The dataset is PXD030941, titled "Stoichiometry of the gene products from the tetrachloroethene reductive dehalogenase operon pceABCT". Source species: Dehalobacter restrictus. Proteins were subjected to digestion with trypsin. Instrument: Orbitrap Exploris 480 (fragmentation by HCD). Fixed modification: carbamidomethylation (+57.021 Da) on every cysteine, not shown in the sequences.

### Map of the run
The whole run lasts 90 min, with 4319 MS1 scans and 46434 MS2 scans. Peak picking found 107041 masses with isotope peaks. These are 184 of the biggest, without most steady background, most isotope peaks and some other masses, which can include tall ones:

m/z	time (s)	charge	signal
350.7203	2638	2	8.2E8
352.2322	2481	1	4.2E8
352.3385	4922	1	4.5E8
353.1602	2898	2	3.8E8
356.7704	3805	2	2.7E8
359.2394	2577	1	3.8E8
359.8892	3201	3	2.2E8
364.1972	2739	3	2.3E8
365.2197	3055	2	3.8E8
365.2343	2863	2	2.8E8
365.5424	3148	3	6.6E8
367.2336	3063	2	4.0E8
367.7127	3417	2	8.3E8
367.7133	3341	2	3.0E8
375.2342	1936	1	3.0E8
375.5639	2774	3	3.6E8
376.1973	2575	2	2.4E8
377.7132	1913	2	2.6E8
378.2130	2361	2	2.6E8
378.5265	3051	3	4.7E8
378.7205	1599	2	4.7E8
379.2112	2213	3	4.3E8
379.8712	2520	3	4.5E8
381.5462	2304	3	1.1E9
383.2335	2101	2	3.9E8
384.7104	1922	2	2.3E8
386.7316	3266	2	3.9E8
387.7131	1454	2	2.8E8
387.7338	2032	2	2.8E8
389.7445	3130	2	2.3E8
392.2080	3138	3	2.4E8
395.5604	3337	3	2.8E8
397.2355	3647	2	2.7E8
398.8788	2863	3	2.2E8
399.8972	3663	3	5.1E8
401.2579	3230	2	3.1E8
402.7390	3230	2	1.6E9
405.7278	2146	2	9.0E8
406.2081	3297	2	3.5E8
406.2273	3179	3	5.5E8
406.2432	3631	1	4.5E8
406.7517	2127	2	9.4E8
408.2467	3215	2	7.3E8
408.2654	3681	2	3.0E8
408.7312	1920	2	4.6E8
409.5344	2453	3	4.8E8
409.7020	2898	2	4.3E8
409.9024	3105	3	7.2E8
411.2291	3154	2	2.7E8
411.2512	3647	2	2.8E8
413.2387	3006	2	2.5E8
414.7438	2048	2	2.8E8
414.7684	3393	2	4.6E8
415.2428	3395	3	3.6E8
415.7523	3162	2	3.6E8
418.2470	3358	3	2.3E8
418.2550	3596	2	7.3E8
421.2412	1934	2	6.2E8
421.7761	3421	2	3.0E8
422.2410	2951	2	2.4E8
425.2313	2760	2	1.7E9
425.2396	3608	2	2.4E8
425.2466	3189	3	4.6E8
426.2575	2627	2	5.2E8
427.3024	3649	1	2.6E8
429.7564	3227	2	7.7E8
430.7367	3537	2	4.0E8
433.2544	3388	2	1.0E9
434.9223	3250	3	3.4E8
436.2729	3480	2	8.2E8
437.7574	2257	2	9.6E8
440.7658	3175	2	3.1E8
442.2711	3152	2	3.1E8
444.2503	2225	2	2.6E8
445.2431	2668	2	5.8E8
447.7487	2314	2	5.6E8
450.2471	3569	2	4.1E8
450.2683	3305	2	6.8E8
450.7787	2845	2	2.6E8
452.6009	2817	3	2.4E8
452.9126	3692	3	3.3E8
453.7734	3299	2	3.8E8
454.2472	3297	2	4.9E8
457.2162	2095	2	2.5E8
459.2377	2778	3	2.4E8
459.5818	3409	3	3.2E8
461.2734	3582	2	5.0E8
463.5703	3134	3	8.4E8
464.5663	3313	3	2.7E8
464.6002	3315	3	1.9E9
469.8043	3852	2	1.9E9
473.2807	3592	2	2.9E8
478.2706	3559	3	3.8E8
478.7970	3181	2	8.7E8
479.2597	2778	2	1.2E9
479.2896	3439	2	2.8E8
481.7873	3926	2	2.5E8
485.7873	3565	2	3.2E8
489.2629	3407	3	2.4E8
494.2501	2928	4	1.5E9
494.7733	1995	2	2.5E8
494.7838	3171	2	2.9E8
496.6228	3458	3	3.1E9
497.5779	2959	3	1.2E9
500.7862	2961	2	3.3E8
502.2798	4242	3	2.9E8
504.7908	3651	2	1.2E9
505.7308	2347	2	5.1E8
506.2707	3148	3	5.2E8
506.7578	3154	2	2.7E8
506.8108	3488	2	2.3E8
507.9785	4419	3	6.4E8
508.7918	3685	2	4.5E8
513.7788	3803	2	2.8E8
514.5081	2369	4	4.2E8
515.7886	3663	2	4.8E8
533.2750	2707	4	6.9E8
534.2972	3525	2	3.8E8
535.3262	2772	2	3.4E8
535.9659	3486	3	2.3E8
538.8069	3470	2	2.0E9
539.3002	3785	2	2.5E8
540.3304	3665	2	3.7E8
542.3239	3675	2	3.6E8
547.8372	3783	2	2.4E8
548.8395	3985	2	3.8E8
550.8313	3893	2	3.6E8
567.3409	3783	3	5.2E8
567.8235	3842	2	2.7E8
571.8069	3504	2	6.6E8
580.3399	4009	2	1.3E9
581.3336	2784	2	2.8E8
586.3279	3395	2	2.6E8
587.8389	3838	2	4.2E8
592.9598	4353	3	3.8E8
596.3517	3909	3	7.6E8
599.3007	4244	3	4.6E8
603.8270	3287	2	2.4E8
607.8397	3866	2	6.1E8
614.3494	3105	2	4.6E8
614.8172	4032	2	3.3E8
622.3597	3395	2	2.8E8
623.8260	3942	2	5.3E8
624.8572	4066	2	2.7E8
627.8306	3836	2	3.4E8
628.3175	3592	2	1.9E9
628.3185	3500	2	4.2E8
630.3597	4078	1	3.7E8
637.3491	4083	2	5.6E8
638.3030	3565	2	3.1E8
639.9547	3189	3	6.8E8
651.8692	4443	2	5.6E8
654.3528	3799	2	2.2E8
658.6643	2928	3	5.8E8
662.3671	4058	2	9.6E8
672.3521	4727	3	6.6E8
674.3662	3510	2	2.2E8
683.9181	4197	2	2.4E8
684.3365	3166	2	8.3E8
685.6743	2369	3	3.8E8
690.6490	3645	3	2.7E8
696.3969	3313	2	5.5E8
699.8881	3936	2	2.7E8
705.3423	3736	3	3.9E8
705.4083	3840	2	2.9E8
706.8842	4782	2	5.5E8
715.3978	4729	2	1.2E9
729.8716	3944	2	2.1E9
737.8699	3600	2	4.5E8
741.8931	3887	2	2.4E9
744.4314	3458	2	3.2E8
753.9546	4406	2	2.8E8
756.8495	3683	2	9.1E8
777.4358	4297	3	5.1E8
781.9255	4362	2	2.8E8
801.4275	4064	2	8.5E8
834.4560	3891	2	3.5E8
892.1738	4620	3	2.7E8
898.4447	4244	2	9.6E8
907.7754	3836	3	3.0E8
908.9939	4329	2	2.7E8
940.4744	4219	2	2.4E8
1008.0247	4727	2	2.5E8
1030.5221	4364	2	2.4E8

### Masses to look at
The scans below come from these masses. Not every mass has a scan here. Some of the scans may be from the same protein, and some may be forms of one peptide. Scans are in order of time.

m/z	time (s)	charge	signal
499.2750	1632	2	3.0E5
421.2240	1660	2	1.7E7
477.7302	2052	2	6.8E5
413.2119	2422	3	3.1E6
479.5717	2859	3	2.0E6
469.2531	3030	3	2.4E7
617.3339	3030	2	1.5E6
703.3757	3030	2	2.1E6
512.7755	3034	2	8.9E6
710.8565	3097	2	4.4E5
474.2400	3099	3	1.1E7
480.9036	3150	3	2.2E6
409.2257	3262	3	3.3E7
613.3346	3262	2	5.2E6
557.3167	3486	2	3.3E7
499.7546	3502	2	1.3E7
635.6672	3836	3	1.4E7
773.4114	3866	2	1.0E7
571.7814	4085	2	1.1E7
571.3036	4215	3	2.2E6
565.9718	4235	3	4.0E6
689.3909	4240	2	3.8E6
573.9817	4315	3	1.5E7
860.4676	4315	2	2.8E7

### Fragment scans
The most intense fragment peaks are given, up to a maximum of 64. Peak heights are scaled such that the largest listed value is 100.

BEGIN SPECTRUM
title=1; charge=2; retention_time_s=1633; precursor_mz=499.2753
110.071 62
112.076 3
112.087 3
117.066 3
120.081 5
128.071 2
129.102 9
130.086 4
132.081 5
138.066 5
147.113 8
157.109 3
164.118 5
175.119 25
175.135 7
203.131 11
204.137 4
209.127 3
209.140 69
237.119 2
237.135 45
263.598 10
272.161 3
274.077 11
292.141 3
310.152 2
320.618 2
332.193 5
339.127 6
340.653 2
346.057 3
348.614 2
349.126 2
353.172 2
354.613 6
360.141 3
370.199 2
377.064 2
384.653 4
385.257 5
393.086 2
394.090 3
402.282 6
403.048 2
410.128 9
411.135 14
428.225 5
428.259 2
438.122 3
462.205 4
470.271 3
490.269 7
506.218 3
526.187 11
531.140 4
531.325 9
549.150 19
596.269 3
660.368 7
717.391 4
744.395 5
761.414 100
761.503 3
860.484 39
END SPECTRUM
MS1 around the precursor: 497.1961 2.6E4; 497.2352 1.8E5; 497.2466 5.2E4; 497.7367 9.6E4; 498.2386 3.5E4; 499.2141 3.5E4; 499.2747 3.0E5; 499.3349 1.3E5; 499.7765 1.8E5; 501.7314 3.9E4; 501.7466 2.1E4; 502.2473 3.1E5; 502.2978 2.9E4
Potential peptides: {"HVTEEVKR": "near certain, 99%"}
Marked peaks:
mz,ion
110.07,imm. H
112.09,imm. R-NH3
157.11,y1-H2O
175.12,y1
209.14,a2
237.14,b2
360.14,TEE internal
385.26,y3-NH3
402.28,y3
490.27,prec-H2O²⁺
531.33,y4
596.27,b5
660.37,y5
744.40,y6-NH3
761.41,y6
860.48,y7

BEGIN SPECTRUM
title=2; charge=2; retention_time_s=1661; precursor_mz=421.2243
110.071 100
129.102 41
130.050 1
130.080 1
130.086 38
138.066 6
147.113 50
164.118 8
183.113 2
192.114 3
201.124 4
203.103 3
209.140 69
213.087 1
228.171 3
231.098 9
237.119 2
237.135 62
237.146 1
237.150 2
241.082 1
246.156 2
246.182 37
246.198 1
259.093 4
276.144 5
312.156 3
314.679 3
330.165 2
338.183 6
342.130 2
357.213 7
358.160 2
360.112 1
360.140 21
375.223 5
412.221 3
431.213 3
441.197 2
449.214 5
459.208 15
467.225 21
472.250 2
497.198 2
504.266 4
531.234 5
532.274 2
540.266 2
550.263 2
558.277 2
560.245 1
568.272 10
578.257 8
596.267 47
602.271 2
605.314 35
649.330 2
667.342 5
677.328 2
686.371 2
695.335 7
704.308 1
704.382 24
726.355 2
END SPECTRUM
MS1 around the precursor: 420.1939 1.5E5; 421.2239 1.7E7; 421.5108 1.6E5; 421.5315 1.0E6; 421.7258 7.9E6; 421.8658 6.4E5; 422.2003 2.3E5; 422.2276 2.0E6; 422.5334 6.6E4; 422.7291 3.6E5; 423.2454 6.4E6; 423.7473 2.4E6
Against scan 1, this peptide measures about 156.10 Da lighter. Recurring here: that scan's b2 and b5. Shifted by that mass: scan 1's y3 to 246.18 (y2 here), y4 to 375.22 (y3 here), y5 to 504.27 (y4 here), y6 to 605.31 (y5 here), y7 to 704.38 (y6 here).
Potential peptides: {"HVTEEVK": "near certain, 99%"}
Marked peaks:
mz,ion
110.07,imm. H
129.10,y1-H2O
130.09,y1-NH3
147.11,y1
183.11,VT-H2O internal
201.12,VT internal
203.10,TE-CO internal
209.14,a2
213.09,TE-H2O internal
228.17,y2-H2O
231.10,TE internal
237.14,b2
241.08,EE-H2O internal
246.18,y2
259.09,EE internal
312.16,VTE-H2O internal
330.17,VTE internal
338.18,b3
342.13,TEE-H2O internal
357.21,y3-H2O
358.16,EEV internal
360.14,TEE internal
375.22,y3
412.22,prec-H2O²⁺
449.21,b4-H2O
459.21,VTEE internal
467.23,b4
504.27,y4
568.27,a5
578.26,b5-H2O
596.27,b5
605.31,y5
667.34,a6
677.33,b6-H2O
686.37,y6-H2O
695.34,b6
704.38,y6

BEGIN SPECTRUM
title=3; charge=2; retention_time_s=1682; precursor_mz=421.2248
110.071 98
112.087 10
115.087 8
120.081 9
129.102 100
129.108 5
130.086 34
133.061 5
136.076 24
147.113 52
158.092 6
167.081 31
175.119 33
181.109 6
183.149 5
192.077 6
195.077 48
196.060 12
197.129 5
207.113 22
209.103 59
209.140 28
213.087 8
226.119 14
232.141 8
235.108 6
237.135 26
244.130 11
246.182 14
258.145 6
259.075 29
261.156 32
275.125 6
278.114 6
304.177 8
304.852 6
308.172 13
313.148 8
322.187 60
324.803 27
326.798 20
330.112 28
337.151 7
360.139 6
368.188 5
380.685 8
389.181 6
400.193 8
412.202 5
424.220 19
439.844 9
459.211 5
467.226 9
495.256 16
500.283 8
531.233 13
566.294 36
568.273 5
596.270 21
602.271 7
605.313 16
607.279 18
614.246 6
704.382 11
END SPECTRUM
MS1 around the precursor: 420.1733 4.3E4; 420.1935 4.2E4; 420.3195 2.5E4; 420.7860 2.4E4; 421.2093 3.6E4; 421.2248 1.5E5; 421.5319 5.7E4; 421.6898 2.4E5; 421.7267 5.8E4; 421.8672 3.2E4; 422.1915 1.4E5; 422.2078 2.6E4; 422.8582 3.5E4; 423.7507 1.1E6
Same precursor as scan 2 and at about the same time. Shared peaks include that scan's b2, b4, b5, y1, y2, y5 and y6.
Potential peptides: {"HVTEEVK": "very likely, 95%"}
Marked peaks:
mz,ion
110.07,imm. H
129.10,y1-H2O
130.09,y1-NH3
147.11,y1
209.14,a2
237.14,b2
246.18,y2
360.14,TEE internal
459.21,VTEE internal
467.23,b4
568.27,a5
596.27,b5
605.31,y5
704.38,y6

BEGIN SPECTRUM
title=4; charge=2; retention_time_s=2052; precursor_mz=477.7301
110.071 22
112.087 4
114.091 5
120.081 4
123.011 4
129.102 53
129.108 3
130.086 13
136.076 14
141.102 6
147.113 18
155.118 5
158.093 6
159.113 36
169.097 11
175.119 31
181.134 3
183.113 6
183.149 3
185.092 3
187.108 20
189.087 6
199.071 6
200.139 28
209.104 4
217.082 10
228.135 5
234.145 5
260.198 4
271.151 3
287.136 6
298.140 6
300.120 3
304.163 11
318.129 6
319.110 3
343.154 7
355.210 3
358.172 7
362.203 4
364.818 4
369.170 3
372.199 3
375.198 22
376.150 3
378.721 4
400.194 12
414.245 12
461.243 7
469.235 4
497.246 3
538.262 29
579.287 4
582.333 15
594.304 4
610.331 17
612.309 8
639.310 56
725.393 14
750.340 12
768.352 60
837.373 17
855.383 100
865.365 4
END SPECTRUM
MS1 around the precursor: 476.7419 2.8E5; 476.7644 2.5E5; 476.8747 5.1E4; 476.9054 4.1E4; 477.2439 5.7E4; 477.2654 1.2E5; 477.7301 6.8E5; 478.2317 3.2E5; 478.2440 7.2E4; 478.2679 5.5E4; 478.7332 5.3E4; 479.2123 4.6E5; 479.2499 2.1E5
Potential peptides: {"VSETYAER": "near certain, 99%"}
Marked peaks:
mz,ion
112.09,imm. R-NH3
136.08,imm. Y
158.09,y1-NH3
159.11,a2
169.10,b2-H2O
175.12,y1
187.11,b2
189.09,SE-CO internal
199.07,SE-H2O internal
217.08,SE internal
287.14,y2-NH3
298.14,b3-H2O
300.12,SET-H2O internal
304.16,y2
318.13,SET internal
358.17,y3-NH3
375.20,y3
538.26,y4
639.31,y5
750.34,y6-H2O
768.35,y6
837.37,y7-H2O
855.38,y7

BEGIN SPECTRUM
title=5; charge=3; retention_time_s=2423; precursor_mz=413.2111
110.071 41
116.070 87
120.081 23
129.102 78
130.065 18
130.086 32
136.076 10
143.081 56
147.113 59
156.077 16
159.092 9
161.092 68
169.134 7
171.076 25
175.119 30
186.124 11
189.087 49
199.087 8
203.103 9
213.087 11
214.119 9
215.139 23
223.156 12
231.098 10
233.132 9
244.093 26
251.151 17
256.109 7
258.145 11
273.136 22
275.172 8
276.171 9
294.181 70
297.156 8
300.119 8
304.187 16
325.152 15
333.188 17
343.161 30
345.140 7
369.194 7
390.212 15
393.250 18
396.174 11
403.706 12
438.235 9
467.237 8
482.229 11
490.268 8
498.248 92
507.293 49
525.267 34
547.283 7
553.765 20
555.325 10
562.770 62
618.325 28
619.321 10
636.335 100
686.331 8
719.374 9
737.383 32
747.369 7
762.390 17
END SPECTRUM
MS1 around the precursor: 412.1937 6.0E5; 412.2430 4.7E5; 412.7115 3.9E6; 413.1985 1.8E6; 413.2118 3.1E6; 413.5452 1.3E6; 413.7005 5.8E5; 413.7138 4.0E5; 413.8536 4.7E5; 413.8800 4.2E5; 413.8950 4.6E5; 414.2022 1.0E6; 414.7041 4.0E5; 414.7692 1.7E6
Potential peptides: {"LESEGDRLYR": "very likely, 85%"}
Marked peaks:
mz,ion
136.08,imm. Y
175.12,y1
215.14,a2
304.19,y4²⁺
390.21,y6²⁺
498.25,y8²⁺
553.77,y9-H2O²⁺
562.77,y9²⁺
762.39,y6-NH3

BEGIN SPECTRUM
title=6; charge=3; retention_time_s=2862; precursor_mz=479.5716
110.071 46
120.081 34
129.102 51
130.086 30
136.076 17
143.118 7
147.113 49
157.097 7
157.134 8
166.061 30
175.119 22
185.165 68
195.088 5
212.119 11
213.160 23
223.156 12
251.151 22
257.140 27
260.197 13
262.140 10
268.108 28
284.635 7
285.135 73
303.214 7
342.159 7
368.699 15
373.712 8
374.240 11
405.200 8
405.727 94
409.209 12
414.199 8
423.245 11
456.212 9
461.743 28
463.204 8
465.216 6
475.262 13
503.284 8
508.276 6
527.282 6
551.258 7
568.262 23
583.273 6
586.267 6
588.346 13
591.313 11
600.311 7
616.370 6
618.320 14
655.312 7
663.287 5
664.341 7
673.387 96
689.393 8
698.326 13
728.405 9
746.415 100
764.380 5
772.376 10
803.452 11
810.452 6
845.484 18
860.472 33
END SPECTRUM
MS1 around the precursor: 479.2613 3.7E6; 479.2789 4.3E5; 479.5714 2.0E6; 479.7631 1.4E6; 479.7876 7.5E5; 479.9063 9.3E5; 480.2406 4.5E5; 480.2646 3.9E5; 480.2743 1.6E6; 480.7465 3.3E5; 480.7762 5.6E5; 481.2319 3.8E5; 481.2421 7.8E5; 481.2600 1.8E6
Potential peptides: {"EHRYPVM[+15.9949]VFDK": "near certain, 99%"}
Marked peaks:
mz,ion
110.07,imm. H
120.08,imm. F
129.10,y1-H2O
130.09,y1-NH3
136.08,imm. Y
147.11,y1
262.14,y2
284.64,b4-H2O²⁺
405.20,b3-H2O
409.21,y3
456.21,b7-H2O²⁺
465.22,b7²⁺
508.28,y4
568.26,b4-H2O
586.27,b4
591.31,y5-CH4SO
655.31,y5
764.38,b6-H2O
Probably mixed in: FHGLENLK/2 at m/z 479.26, with y2 260.20, b2 285.14, b3 342.16, y3 374.24, y4 503.28, y5 616.37, y6 673.39, b6 698.33

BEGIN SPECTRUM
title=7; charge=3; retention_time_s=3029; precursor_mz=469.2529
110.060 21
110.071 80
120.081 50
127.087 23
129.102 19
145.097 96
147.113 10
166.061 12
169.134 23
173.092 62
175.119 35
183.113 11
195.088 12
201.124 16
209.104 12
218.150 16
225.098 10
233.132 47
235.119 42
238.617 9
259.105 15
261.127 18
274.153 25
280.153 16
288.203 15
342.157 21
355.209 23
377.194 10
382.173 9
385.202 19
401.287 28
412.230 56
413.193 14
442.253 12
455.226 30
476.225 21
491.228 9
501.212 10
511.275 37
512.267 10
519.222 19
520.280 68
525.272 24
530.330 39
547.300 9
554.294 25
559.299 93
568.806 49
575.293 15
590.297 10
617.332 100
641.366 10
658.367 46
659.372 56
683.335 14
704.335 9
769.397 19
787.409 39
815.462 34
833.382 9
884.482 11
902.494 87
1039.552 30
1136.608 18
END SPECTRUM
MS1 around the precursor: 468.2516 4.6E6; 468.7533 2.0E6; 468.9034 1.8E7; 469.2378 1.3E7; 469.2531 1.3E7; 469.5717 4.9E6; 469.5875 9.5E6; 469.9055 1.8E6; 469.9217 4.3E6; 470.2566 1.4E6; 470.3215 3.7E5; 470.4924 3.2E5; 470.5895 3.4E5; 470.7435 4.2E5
Potential peptides: {"ATPPHSGVEELIR": "near certain, 99%"}
Marked peaks:
mz,ion
110.07,imm. H
145.10,a2
173.09,b2
175.12,y1
225.10,HS internal
235.12,PH internal
288.20,y2
401.29,y3
476.23,PPHSG internal
511.28,y9-H2O²⁺
520.28,y9²⁺
530.33,y4
568.81,y10²⁺
575.29,PPHSGV internal
617.33,y11²⁺
641.37,y5-H2O
659.37,y5
815.46,y7
884.48,y8-H2O
902.49,y8
1039.55,y9
1136.61,y10
Probably mixed in: M[+15.9949]LSGGGVEVFGHAK/3 at m/z 468.90, with y1 147.11, y2 218.15, b2 261.13, y3 355.21, y4 412.23, b6 519.22, y5 559.30, y6 658.37, y7 787.41

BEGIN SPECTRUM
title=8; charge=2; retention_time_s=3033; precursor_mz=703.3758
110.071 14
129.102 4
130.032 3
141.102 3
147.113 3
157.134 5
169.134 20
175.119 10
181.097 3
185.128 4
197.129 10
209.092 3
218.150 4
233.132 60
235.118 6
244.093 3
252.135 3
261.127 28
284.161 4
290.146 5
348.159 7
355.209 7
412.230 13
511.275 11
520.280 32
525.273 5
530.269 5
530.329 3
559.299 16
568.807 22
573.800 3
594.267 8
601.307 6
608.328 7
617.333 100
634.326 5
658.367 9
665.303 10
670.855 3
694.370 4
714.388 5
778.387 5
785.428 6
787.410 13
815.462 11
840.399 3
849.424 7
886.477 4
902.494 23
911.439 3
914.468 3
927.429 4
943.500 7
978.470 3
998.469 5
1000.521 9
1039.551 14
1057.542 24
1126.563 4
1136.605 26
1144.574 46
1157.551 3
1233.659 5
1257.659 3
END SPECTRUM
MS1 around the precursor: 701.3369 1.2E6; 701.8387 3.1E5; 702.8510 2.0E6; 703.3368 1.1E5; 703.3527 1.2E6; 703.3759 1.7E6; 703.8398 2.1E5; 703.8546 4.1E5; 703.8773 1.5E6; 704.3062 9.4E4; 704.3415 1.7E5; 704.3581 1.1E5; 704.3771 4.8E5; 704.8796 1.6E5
The same neutral mass as scan 7, in a different charge state and at about the same time. Shared peaks include that scan's y4, y7, y8, y9, y9²⁺, y10, y10²⁺ and y11²⁺.
Potential peptides: {"ATPPHSGVEELIR": "near certain, 99%"}
Marked peaks:
mz,ion
110.07,imm. H
175.12,y1
235.12,PH internal
252.14,b3-H2O
511.28,y9-H2O²⁺
520.28,y9²⁺
530.33,y4
568.81,y10²⁺
608.33,y11-H2O²⁺
617.33,y11²⁺
694.37,prec-H2O²⁺
815.46,y7
902.49,y8
1039.55,y9
1136.61,y10
1233.66,y11
Probably mixed in: M[+15.9949]LSGGGVEVFGHAK/2 at m/z 702.85, with y1 147.11, y2 218.15, b2 261.13, b3 348.16, y3 355.21, y4 412.23, y5 559.30, y6 658.37, y7 787.41, y8 886.48, y9 943.50, y10 1000.52, y11 1057.54, y12 1144.57, y13 1257.66

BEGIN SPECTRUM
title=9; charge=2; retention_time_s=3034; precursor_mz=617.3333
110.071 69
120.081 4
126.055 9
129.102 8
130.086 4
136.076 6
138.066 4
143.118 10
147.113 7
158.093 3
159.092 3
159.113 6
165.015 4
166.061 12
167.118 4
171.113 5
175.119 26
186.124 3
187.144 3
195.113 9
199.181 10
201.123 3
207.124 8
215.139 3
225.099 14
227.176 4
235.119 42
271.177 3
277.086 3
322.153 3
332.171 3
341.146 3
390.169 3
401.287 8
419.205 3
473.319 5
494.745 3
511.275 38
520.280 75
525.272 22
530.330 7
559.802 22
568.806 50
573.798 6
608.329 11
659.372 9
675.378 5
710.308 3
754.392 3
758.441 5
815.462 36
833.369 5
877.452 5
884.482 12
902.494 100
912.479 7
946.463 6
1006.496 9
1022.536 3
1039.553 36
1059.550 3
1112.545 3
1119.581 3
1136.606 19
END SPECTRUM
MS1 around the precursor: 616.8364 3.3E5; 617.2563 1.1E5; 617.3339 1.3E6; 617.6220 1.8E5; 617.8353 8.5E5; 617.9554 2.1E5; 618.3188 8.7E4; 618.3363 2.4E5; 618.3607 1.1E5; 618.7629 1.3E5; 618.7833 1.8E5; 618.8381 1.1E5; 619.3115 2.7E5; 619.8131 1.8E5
Compared with scan 7, this peptide measures about 172.08 Da lighter. The two peak together, so the shorter may have broken off the longer in the ion source. Shared peaks include scan 7's y4, y5, y7, y8, y9, y9²⁺, y10 and y10²⁺.
Potential peptides: {"PPHSGVEELIR": "near certain, 99%"}
Marked peaks:
mz,ion
110.07,imm. H
158.09,y1-NH3
167.12,a2
175.12,y1
195.11,b2
199.18,LI-CO internal
207.12,PH-CO internal
225.10,HS internal
227.18,LI internal
235.12,PH internal
271.18,y2-NH3
322.15,PHS internal
332.17,b3
401.29,y3
419.21,b4
511.28,y9-H2O²⁺
520.28,y9²⁺
530.33,y4
559.80,y10-H2O²⁺
568.81,y10²⁺
608.33,prec-H2O²⁺
659.37,y5
758.44,y6
815.46,y7
884.48,y8-H2O
902.49,y8
946.46,b9
1022.54,y9-NH3
1039.55,y9
1059.55,b10
1119.58,y10-NH3
1136.61,y10

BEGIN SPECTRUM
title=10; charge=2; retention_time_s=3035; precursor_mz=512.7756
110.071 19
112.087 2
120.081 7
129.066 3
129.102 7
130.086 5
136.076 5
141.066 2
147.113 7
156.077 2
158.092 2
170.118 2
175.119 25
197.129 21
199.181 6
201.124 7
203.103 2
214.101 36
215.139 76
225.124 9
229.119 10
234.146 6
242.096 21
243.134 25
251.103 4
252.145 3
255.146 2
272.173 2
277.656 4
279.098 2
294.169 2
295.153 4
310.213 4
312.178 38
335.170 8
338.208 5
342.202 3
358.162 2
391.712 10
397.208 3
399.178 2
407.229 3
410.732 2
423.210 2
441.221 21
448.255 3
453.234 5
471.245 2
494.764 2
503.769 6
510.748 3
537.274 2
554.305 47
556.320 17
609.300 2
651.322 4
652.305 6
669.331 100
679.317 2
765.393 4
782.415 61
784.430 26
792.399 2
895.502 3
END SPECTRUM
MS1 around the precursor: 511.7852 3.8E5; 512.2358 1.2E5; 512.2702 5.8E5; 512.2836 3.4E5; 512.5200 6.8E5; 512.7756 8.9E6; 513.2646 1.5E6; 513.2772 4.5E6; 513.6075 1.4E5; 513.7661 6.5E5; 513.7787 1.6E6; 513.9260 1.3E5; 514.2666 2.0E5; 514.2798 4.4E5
Potential peptides: {"ELIDLEHR": "near certain, 99%"}
Marked peaks:
mz,ion
110.07,imm. H
112.09,imm. R-NH3
158.09,y1-NH3
175.12,y1
201.12,ID-CO internal
215.14,a2
225.12,b2-H2O
229.12,ID internal
243.13,b2
277.66,y4²⁺
294.17,y2-H2O
295.15,y2-NH3
312.18,y2
335.17,y5²⁺
338.21,b3-H2O
342.20,LID internal
358.16,DLE internal
391.71,y6²⁺
423.21,y3-H2O
441.22,y3
448.26,y7²⁺
453.23,b4-H2O
471.25,b4
503.77,prec-H2O²⁺
537.27,y4-NH3
554.31,y4
651.32,y5-H2O
652.31,y5-NH3
669.33,y5
765.39,y6-NH3
782.42,y6
895.50,y7

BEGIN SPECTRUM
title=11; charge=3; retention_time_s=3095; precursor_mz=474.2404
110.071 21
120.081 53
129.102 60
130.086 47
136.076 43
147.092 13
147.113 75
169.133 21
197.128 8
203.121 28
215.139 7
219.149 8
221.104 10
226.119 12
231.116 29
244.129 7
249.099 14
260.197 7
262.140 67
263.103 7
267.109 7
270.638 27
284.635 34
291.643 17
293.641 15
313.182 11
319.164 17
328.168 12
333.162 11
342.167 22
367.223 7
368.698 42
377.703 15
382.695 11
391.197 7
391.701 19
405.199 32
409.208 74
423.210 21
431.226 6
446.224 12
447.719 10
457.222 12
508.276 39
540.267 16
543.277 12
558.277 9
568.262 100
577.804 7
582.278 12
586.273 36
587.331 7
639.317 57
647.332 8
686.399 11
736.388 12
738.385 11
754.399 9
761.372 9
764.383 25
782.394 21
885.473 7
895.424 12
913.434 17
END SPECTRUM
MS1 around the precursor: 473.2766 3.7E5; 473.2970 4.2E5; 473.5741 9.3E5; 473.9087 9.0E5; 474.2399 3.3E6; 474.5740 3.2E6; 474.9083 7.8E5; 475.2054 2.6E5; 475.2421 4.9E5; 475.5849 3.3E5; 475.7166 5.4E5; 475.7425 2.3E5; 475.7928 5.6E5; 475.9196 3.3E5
Compared with scan 6, the neutral mass is about 15.99 Da lighter. Shared peaks include that scan's b4, y1, y2, y3 and y4. Shifted by that mass, divided by the ion's charge: scan 6's b7²⁺ to 457.22, y5 to 639.32.
Potential peptides: {"EHRYPVMVFDK": "near certain, 99%"}
Marked peaks:
mz,ion
110.07,imm. H
120.08,imm. F
129.10,y1-H2O
130.09,y1-NH3
136.08,imm. Y
147.11,y1
169.13,PV-CO internal
197.13,PV internal
203.12,VM-CO internal
231.12,VM internal
244.13,y2-H2O
249.10,b2-H2O
262.14,y2
263.10,FD internal
267.11,b2
284.64,b4-H2O²⁺
293.64,b4²⁺
328.17,PVM internal
333.16,b5-H2O²⁺
342.17,b5²⁺
382.70,b6-H2O²⁺
391.20,y3-H2O
391.70,b6²⁺
405.20,b3-H2O
409.21,y3
423.21,b3
431.23,y10³⁺
457.22,b7²⁺
508.28,y4
558.28,a4
568.26,b4-H2O
577.80,y9²⁺
586.27,b4
639.32,y5
738.39,y6
754.40,a6
764.38,b6-H2O
782.39,b6
895.42,b7-H2O
913.43,b7

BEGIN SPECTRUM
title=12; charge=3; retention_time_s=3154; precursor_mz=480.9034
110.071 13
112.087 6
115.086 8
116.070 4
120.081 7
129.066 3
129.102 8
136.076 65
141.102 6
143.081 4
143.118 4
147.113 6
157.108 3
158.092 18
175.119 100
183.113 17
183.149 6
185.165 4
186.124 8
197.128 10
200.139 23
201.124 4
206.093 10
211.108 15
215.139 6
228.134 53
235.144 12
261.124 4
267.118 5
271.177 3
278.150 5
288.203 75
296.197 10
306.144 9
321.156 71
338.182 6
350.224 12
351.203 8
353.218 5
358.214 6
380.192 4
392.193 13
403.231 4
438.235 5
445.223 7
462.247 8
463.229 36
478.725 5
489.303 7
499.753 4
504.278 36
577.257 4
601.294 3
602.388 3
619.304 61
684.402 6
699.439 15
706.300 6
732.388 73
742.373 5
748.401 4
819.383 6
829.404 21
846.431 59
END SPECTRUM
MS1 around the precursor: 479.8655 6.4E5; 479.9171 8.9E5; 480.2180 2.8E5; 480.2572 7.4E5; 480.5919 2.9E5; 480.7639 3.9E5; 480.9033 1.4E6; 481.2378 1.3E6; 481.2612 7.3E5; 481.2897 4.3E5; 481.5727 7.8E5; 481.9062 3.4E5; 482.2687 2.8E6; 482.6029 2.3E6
Potential peptides: {"EILEHLEDATDR": "toss-up, 55%"}
Marked peaks:
mz,ion
110.07,imm. H
112.09,imm. R-NH3
157.11,y1-H2O
158.09,y1-NH3
175.12,y1
215.14,a2
380.19,LEH internal
478.73,y8²⁺
577.26,y5
706.30,y6
819.38,y7
846.43,b7-H2O

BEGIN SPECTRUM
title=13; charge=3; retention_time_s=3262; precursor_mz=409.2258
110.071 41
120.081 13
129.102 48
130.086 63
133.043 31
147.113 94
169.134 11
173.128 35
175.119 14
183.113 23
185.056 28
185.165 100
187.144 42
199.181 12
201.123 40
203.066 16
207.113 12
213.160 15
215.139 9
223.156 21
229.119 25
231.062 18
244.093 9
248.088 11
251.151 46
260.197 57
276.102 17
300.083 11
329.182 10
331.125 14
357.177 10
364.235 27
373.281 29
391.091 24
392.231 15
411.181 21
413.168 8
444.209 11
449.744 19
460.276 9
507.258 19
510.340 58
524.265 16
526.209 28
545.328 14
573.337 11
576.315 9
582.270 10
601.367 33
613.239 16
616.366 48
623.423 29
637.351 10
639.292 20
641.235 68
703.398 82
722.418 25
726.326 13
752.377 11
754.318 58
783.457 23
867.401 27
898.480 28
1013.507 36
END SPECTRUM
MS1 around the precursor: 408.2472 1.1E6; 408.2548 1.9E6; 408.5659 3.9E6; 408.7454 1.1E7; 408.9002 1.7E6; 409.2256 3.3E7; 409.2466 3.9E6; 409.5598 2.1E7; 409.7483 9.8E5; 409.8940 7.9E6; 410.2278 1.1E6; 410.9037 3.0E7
Potential peptides: {"VLDDCIHIIK": "near certain, 99%"}
Marked peaks:
mz,ion
110.07,imm. H
129.10,y1-H2O
130.09,y1-NH3
133.04,imm. C(cam)
147.11,y1
185.17,a2
187.14,y3²⁺
213.16,b2
260.20,y2
364.24,IHI internal
373.28,y3
391.09,DDC internal
392.23,y6²⁺
411.18,CIH internal
449.74,y7²⁺
507.26,y8²⁺
510.34,y4
524.27,CIHI internal
526.21,DCIH internal
623.42,y5
783.46,y6
898.48,y7
1013.51,y8
Probably mixed in: LSAGDILK/2 at m/z 408.75, with b2 201.12, b4 329.18, b5 444.21, y5 545.33, y6 616.37, y7 703.40

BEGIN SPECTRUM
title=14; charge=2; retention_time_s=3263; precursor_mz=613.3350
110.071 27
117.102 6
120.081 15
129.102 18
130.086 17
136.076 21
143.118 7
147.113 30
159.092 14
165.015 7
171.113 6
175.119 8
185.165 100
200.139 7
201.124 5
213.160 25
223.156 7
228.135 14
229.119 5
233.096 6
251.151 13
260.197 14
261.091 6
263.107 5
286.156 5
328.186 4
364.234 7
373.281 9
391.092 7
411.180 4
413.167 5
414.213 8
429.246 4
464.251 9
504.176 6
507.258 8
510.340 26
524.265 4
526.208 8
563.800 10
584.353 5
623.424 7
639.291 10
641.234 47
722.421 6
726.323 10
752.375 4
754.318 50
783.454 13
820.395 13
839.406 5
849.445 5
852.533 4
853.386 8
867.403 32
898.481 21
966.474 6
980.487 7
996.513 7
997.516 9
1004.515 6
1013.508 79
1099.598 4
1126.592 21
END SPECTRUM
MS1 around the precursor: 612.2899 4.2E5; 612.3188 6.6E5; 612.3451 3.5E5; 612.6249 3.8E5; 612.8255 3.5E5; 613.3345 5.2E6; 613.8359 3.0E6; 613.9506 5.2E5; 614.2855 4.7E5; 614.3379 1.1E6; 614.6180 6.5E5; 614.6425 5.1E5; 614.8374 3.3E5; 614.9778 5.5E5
The same neutral mass as scan 13, in a different charge state and at about the same time. Recurring here: scan 13's y2, y3, y4, y5, y6, y7, y8 and y8²⁺.
Potential peptides: {"VLDDCIHIIK": "near certain, 99%"}
Marked peaks:
mz,ion
110.07,imm. H
129.10,y1-H2O
130.09,y1-NH3
147.11,y1
185.17,a2
201.12,LD-CO internal
213.16,b2
223.16,IH-CO internal
229.12,LD internal
251.15,IH internal
260.20,y2
328.19,b3
364.23,IHI internal
373.28,y3
391.09,DDC internal
411.18,CIH internal
504.18,LDDC internal
507.26,y8²⁺
510.34,y4
524.27,CIHI internal
526.21,DCIH internal
563.80,y9²⁺
623.42,y5
783.45,y6
853.39,b7
898.48,y7
966.47,b8
1013.51,y8
1126.59,y9

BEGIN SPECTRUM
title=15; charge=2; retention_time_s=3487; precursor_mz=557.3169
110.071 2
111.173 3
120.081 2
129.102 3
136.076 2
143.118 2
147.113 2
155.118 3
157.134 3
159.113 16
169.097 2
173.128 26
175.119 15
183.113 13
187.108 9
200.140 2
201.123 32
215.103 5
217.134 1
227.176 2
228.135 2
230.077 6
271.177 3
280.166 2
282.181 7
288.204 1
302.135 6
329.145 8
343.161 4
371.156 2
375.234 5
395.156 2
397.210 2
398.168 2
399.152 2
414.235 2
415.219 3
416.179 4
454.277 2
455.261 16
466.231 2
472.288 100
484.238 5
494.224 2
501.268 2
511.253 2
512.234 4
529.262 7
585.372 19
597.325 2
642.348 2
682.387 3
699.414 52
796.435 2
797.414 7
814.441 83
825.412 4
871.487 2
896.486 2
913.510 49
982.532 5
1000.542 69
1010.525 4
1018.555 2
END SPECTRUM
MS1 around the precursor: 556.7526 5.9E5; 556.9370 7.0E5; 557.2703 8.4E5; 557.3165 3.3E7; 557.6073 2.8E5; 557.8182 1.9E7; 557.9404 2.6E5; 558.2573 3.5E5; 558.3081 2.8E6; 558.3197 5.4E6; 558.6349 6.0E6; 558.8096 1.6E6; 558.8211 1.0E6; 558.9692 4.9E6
Potential peptides: {"ISVDNLPSIR": "near certain, 99%"}
Marked peaks:
mz,ion
159.11,SV-CO internal
169.10,SV-H2O internal
173.13,a2
175.12,y1
183.11,b2-H2O
187.11,SV internal
200.14,NL-CO internal
201.12,b2
215.10,VD internal
228.14,NL internal
230.08,DN internal
271.18,y2-NH3
282.18,b3-H2O
288.20,y2
302.14,SVD internal
329.15,VDN internal
343.16,DNL internal
375.23,y3
397.21,b4-H2O
415.22,b4
416.18,SVDN internal
454.28,y4-H2O
455.26,y4-NH3
472.29,y4
501.27,a5
511.25,b5-H2O
512.23,b5-NH3
529.26,b5
585.37,y5
642.35,b6
682.39,y6-NH3
699.41,y6
796.44,y7-H2O
797.41,y7-NH3
814.44,y7
896.49,y8-NH3
913.51,y8
982.53,y9-H2O
1000.54,y9

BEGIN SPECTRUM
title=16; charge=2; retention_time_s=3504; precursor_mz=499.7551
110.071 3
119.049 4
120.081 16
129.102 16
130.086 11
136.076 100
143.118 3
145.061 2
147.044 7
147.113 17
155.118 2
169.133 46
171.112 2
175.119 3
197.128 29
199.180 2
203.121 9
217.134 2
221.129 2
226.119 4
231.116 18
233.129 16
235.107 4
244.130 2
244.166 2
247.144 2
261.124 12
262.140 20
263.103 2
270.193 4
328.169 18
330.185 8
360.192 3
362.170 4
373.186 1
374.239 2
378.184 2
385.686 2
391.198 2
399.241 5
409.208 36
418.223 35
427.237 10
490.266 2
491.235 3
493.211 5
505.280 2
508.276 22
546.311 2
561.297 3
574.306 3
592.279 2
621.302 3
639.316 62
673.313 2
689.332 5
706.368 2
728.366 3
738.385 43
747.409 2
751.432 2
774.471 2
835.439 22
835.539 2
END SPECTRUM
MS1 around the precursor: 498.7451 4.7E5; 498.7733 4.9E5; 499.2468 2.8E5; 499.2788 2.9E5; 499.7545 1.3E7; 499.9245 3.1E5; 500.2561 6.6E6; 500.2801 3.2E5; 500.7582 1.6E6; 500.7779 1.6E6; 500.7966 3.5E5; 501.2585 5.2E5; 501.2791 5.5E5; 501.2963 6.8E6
Relative to scan 11, the neutral mass is about 422.20 Da lighter. The peaks in common include scan 11's y1, y2, y3, y4, y5 and y6. Moved by the same mass: that scan's b6 to 360.19 (b3 here), b7 to 491.24 (b4 here).
Potential peptides: {"YPVMVFDK": "near certain, 99%"}
Marked peaks:
mz,ion
120.08,imm. F
129.10,y1-H2O
130.09,y1-NH3
136.08,imm. Y
147.11,y1
169.13,PV-CO internal
197.13,PV internal
203.12,VM-CO internal
231.12,VM internal
233.13,a2
235.11,FD-CO internal
244.13,y2-H2O
247.14,VF internal
261.12,b2
262.14,y2
263.10,FD internal
328.17,PVM internal
330.19,VMV internal
360.19,b3
362.17,VFD internal
378.18,MVF internal
391.20,y3-H2O
409.21,y3
418.22,y7²⁺
427.24,PVMV internal
490.27,y4-H2O
491.24,b4
493.21,MVFD internal
508.28,y4
574.31,PVMVF internal
621.30,y5-H2O
639.32,y5
689.33,PVMVFD internal
738.39,y6
835.44,y7

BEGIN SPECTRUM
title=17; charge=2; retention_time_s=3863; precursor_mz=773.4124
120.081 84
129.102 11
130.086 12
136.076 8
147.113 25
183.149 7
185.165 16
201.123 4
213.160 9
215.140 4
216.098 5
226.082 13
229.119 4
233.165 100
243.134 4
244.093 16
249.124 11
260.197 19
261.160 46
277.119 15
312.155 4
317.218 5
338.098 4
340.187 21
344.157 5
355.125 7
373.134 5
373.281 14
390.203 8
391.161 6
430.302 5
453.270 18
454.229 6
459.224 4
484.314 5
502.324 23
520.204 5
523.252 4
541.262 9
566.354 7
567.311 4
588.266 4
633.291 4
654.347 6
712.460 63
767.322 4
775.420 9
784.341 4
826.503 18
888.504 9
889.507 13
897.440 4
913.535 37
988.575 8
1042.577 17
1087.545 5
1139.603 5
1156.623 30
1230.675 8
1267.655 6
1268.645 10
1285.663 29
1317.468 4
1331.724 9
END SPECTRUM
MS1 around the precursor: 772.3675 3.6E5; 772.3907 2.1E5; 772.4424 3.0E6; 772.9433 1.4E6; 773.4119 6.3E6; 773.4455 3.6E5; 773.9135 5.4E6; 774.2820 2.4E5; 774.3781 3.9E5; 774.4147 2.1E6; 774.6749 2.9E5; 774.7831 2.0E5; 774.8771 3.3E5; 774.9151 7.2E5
Potential peptides: {"LFENESNPIEIIK": "near certain, 99%"}
Marked peaks:
mz,ion
120.08,imm. F
129.10,y1-H2O
130.09,y1-NH3
147.11,y1
215.14,IE-CO internal
216.10,EN-CO internal
226.08,EN-H2O internal
233.17,a2
243.13,IE internal
244.09,EN internal
249.12,FE-CO internal
260.20,y2
261.16,b2
277.12,FE internal
340.19,PIE internal
355.13,ENE-H2O internal
373.13,ENE internal
373.28,y3
390.20,b3
391.16,FEN internal
453.27,PIEI internal
454.23,NPIE internal
484.31,y4-H2O
502.32,y4
520.20,FENE internal
566.35,PIEII internal
633.29,b5
712.46,y6
826.50,y7
913.54,y8
1042.58,y9
1139.60,y10-NH3
1156.62,y10
1267.66,y11-H2O
1268.65,y11-NH3
1285.66,y11

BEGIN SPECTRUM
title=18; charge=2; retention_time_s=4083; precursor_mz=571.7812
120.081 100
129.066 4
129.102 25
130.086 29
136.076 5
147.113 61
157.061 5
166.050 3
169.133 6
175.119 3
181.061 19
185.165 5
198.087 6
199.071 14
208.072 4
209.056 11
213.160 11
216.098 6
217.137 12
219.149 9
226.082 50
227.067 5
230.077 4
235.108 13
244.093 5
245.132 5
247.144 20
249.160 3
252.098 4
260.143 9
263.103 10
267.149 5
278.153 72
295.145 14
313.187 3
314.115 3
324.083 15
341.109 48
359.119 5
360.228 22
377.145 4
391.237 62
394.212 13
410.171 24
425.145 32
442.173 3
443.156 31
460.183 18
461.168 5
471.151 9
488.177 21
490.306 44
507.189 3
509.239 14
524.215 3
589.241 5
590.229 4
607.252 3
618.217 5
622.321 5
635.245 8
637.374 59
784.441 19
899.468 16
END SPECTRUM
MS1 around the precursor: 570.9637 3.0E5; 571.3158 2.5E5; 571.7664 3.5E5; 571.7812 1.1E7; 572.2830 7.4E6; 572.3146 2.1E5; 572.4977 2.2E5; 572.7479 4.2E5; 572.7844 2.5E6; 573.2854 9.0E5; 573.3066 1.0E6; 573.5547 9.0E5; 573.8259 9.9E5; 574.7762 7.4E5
Potential peptides: {"ENDFFVLMK": "near certain, 99%"}
Marked peaks:
mz,ion
120.08,imm. F
129.10,y1-H2O
130.09,y1-NH3
147.11,y1
185.17,VL-CO internal
213.16,VL internal
216.10,a2
217.14,LM-CO internal
219.15,FV-CO internal
226.08,b2-H2O
227.07,b2-NH3
230.08,ND internal
235.11,DF-CO internal
244.09,b2
245.13,LM internal
247.14,FV internal
260.14,y2-H2O
263.10,DF internal
267.15,FF-CO internal
278.15,y2
295.15,FF internal
341.11,b3-H2O
359.12,b3
360.23,FVL internal
377.15,NDF internal
391.24,y3
394.21,FFV internal
410.17,DFF internal
488.18,b4-H2O
490.31,y4
509.24,DFFV internal
524.22,NDFF internal
635.25,b5-H2O
637.37,y5
784.44,y6
899.47,y7

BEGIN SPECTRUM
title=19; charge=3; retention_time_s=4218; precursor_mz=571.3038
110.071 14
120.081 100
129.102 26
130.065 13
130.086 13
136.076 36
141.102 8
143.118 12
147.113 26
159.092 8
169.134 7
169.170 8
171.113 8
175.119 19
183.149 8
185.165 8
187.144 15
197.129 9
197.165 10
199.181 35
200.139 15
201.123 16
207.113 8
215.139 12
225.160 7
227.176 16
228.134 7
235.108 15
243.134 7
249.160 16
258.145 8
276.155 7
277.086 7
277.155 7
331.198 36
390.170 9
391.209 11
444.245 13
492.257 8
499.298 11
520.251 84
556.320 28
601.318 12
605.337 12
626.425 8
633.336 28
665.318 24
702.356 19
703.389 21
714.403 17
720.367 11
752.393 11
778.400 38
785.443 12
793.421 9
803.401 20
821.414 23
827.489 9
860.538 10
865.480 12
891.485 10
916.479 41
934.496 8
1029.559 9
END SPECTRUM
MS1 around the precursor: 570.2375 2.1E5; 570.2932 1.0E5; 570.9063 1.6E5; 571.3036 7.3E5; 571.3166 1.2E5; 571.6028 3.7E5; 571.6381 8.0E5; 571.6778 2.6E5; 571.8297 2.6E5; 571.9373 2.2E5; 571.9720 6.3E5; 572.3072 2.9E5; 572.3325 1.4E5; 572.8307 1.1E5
Potential peptides: {"RAYEISTLVM[+15.9949]E[+14.0157]LEK": "toss-up, 45%"}
Marked peaks:
mz,ion
129.10,y1-H2O
130.09,y1-NH3
136.08,imm. Y
147.11,y1
258.15,y2-H2O
276.16,y2
390.17,VM[+15.9949]E[+14.0157] internal
391.21,b3
492.26,a4
520.25,b4
605.34,a5
633.34,b5
702.36,b6-H2O
714.40,y6-CH4SO
720.37,b6
778.40,y6
793.42,a7
803.40,b7-H2O
821.41,b7
827.49,y7-CH4SO
891.49,y7
934.50,b8

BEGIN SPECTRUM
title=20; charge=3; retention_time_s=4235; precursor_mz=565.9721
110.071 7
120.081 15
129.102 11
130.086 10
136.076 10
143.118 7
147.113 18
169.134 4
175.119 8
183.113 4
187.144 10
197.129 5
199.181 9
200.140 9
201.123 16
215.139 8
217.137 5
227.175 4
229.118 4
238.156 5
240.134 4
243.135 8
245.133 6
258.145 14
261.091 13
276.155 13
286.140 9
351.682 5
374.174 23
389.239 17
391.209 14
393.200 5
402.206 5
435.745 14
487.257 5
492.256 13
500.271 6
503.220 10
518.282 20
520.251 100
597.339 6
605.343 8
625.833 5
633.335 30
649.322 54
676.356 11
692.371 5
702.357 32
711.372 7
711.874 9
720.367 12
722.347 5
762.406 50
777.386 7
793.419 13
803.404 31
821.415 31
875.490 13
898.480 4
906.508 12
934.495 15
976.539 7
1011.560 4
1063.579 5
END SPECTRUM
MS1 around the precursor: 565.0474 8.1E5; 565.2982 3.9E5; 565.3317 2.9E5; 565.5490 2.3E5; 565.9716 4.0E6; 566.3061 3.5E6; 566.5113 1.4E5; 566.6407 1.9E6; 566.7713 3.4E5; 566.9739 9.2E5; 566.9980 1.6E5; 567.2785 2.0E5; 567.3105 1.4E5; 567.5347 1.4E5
Potential peptides: no confident match

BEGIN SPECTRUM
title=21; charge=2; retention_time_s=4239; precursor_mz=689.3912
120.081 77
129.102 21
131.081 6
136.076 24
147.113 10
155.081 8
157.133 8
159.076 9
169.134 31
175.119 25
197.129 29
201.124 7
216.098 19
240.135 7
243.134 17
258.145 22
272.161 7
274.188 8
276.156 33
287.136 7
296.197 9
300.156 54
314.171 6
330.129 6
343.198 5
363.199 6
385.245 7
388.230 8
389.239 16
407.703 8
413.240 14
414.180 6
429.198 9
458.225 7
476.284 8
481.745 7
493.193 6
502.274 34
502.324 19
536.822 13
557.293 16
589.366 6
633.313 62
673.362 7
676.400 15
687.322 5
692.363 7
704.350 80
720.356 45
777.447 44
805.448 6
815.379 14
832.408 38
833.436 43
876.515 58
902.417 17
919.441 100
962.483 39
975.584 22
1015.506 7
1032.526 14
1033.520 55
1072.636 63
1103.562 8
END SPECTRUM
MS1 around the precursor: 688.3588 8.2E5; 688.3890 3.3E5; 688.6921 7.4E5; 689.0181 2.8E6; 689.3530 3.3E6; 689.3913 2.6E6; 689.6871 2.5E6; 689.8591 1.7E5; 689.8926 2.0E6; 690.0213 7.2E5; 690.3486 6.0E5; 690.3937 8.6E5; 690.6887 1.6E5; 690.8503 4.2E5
Potential peptides: {"SAFPVVTSILSTR": "near certain, 99%"}
Marked peaks:
mz,ion
120.08,imm. F
131.08,a2
159.08,b2
175.12,y1
296.20,PVV internal
363.20,y3
476.28,y4
536.82,y10²⁺
589.37,y5
676.40,y6
777.45,y7
876.52,y8
975.58,y9
1072.64,y10

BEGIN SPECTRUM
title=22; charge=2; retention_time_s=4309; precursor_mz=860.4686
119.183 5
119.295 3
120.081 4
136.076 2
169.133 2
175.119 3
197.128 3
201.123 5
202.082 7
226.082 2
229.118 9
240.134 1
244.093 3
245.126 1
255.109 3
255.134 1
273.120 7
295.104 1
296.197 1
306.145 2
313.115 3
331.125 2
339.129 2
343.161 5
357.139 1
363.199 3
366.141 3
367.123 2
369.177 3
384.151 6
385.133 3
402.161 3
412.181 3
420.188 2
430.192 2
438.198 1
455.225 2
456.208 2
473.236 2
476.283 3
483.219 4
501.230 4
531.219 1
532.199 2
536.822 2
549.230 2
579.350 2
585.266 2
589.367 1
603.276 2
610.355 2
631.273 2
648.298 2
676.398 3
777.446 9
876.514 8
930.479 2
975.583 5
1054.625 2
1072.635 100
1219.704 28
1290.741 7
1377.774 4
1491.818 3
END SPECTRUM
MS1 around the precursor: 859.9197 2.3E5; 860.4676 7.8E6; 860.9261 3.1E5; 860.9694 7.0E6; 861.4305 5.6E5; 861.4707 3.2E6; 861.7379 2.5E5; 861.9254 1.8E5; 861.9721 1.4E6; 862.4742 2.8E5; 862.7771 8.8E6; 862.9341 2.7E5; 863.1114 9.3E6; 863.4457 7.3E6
Relative to scan 21, the neutral mass is about 342.15 Da heavier. Shared peaks include that scan's y4, y5, y6, y7, y8, y9, y10 and y10²⁺. Shifted by that mass: scan 21's b2 to 501.23 (b5 here).
Potential peptides: {"VENSAFPVVTSILSTR": "near certain, 99%"}
Marked peaks:
mz,ion
120.08,imm. F
169.13,PV-CO internal
175.12,y1
197.13,PV internal
201.12,a2
202.08,NS internal
226.08,EN-H2O internal
229.12,b2
244.09,EN internal
245.13,FP internal
255.11,NSA-H2O internal
273.12,NSA internal
296.20,PVV internal
306.15,SAF internal
313.12,ENS-H2O internal
331.13,ENS internal
343.16,b3
363.20,y3
402.16,ENSA internal
412.18,b4-H2O
420.19,NSAF internal
430.19,b4
473.24,a5
476.28,y4
483.22,b5-H2O
501.23,b5
536.82,y10²⁺
589.37,y5
610.36,y11²⁺
631.27,b6-NH3
648.30,b6
676.40,y6
777.45,y7
876.51,y8
975.58,y9
1054.63,y10-H2O
1072.64,y10
1219.70,y11
1290.74,y12
1377.77,y13
1491.82,y14

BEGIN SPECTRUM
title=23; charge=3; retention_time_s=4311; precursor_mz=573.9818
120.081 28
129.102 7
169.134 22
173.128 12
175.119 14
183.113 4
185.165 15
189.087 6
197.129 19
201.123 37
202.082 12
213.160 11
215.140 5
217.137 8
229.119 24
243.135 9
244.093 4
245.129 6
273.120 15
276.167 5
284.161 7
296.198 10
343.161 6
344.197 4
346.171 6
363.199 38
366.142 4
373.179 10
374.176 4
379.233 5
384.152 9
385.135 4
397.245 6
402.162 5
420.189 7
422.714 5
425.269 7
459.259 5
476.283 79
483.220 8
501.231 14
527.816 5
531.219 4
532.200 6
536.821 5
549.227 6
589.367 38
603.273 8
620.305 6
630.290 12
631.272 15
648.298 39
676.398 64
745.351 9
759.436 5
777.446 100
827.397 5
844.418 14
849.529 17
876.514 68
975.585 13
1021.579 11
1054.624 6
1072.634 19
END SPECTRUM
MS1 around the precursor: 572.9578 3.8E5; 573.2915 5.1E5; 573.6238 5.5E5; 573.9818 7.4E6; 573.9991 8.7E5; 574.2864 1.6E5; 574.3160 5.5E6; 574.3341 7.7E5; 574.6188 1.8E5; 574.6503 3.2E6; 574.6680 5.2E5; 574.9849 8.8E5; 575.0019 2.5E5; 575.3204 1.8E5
The same neutral mass as scan 22, at another charge and at about the same time. The peaks in common include that scan's y4, y5, y6, y7, y8, y9, y10 and y10²⁺.
Potential peptides: {"VENSAFPVVTSILSTR": "near certain, 99%"}
Marked peaks:
mz,ion
120.08,imm. F
169.13,PV-CO internal
175.12,y1
189.09,TS internal
197.13,PV internal
201.12,a2
202.08,NS internal
229.12,b2
244.09,EN internal
245.13,FP internal
273.12,NSA internal
276.17,y2
296.20,PVV internal
343.16,b3
344.20,FPV internal
346.17,y3-NH3
363.20,y3
397.25,PVVT internal
402.16,ENSA internal
420.19,NSAF internal
459.26,y4-NH3
476.28,y4
483.22,b5-H2O
501.23,b5
527.82,y10-H2O²⁺
536.82,y10²⁺
589.37,y5
620.31,a6
630.29,b6-H2O
631.27,b6-NH3
648.30,b6
676.40,y6
745.35,b7
759.44,y7-H2O
777.45,y7
827.40,b8-NH3
844.42,b8
876.51,y8
975.59,y9
1054.62,y10-H2O
1072.63,y10

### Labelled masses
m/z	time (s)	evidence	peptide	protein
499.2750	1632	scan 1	HVTEEVKR	UbiD family decarboxylase (A0A857DJ56)
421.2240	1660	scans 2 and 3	HVTEEVK	UbiD family decarboxylase (A0A857DJ56)
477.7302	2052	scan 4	VSETYAER	UbiD family decarboxylase (A0A857DJ56)
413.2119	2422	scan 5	LESEGDRLYR	DUF47 family protein (A0A857DHC0)
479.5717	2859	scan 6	EHRYPVM[+15.9949]VFDK	UbiD family decarboxylase (A0A857DJ56)
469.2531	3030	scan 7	ATPPHSGVEELIR	DUF47 family protein (A0A857DHC0)
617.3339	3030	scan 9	PPHSGVEELIR	DUF47 family protein (A0A857DHC0)
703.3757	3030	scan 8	ATPPHSGVEELIR	DUF47 family protein (A0A857DHC0)
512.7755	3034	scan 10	ELIDLEHR	DUF47 family protein (A0A857DHC0)
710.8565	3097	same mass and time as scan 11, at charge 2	EHRYPVMVFDK	UbiD family decarboxylase (A0A857DJ56)
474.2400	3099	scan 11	EHRYPVMVFDK	UbiD family decarboxylase (A0A857DJ56)
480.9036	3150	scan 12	EILEHLEDATDR (uncertain)	DUF47 family protein (A0A857DHC0), if the peptide is right
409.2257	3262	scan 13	VLDDCIHIIK	DUF47 family protein (A0A857DHC0)
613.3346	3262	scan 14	VLDDCIHIIK	DUF47 family protein (A0A857DHC0)
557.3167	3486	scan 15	ISVDNLPSIR	DUF47 family protein (A0A857DHC0)
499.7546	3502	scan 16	YPVMVFDK	UbiD family decarboxylase (A0A857DJ56)
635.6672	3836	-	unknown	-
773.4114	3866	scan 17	LFENESNPIEIIK	DUF47 family protein (A0A857DHC0)
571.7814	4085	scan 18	ENDFFVLMK	DUF47 family protein (A0A857DHC0)
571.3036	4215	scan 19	RAYEISTLVM[+15.9949]E[+14.0157]LEK (only a guess)	UbiD family decarboxylase (A0A857DJ56), if the peptide is right
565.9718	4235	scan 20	unknown	-
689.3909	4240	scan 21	SAFPVVTSILSTR	UbiD family decarboxylase (A0A857DJ56)
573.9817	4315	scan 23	VENSAFPVVTSILSTR	UbiD family decarboxylase (A0A857DJ56)
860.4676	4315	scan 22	VENSAFPVVTSILSTR	UbiD family decarboxylase (A0A857DJ56)

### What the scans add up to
- Scans 1, 2, 3, 4, 6, 11, 16, 21, 22 and 23: 7 peptides of UbiD family decarboxylase (GQ588_10250, A0A857DJ56). These scans cover residues 20-27, 41-67 and 81-88 of its 455 residues. Scan 19 may belong here too.
- Scans 5, 7, 8, 9, 10, 13, 14, 15, 17 and 18: 8 peptides of DUF47 family protein (GQ588_03025, A0A857DHC0). These scans cover residues 5-13, 42-49, 100-132, 148-157 and 163-175 of its 205 residues. Scan 12 may belong here too.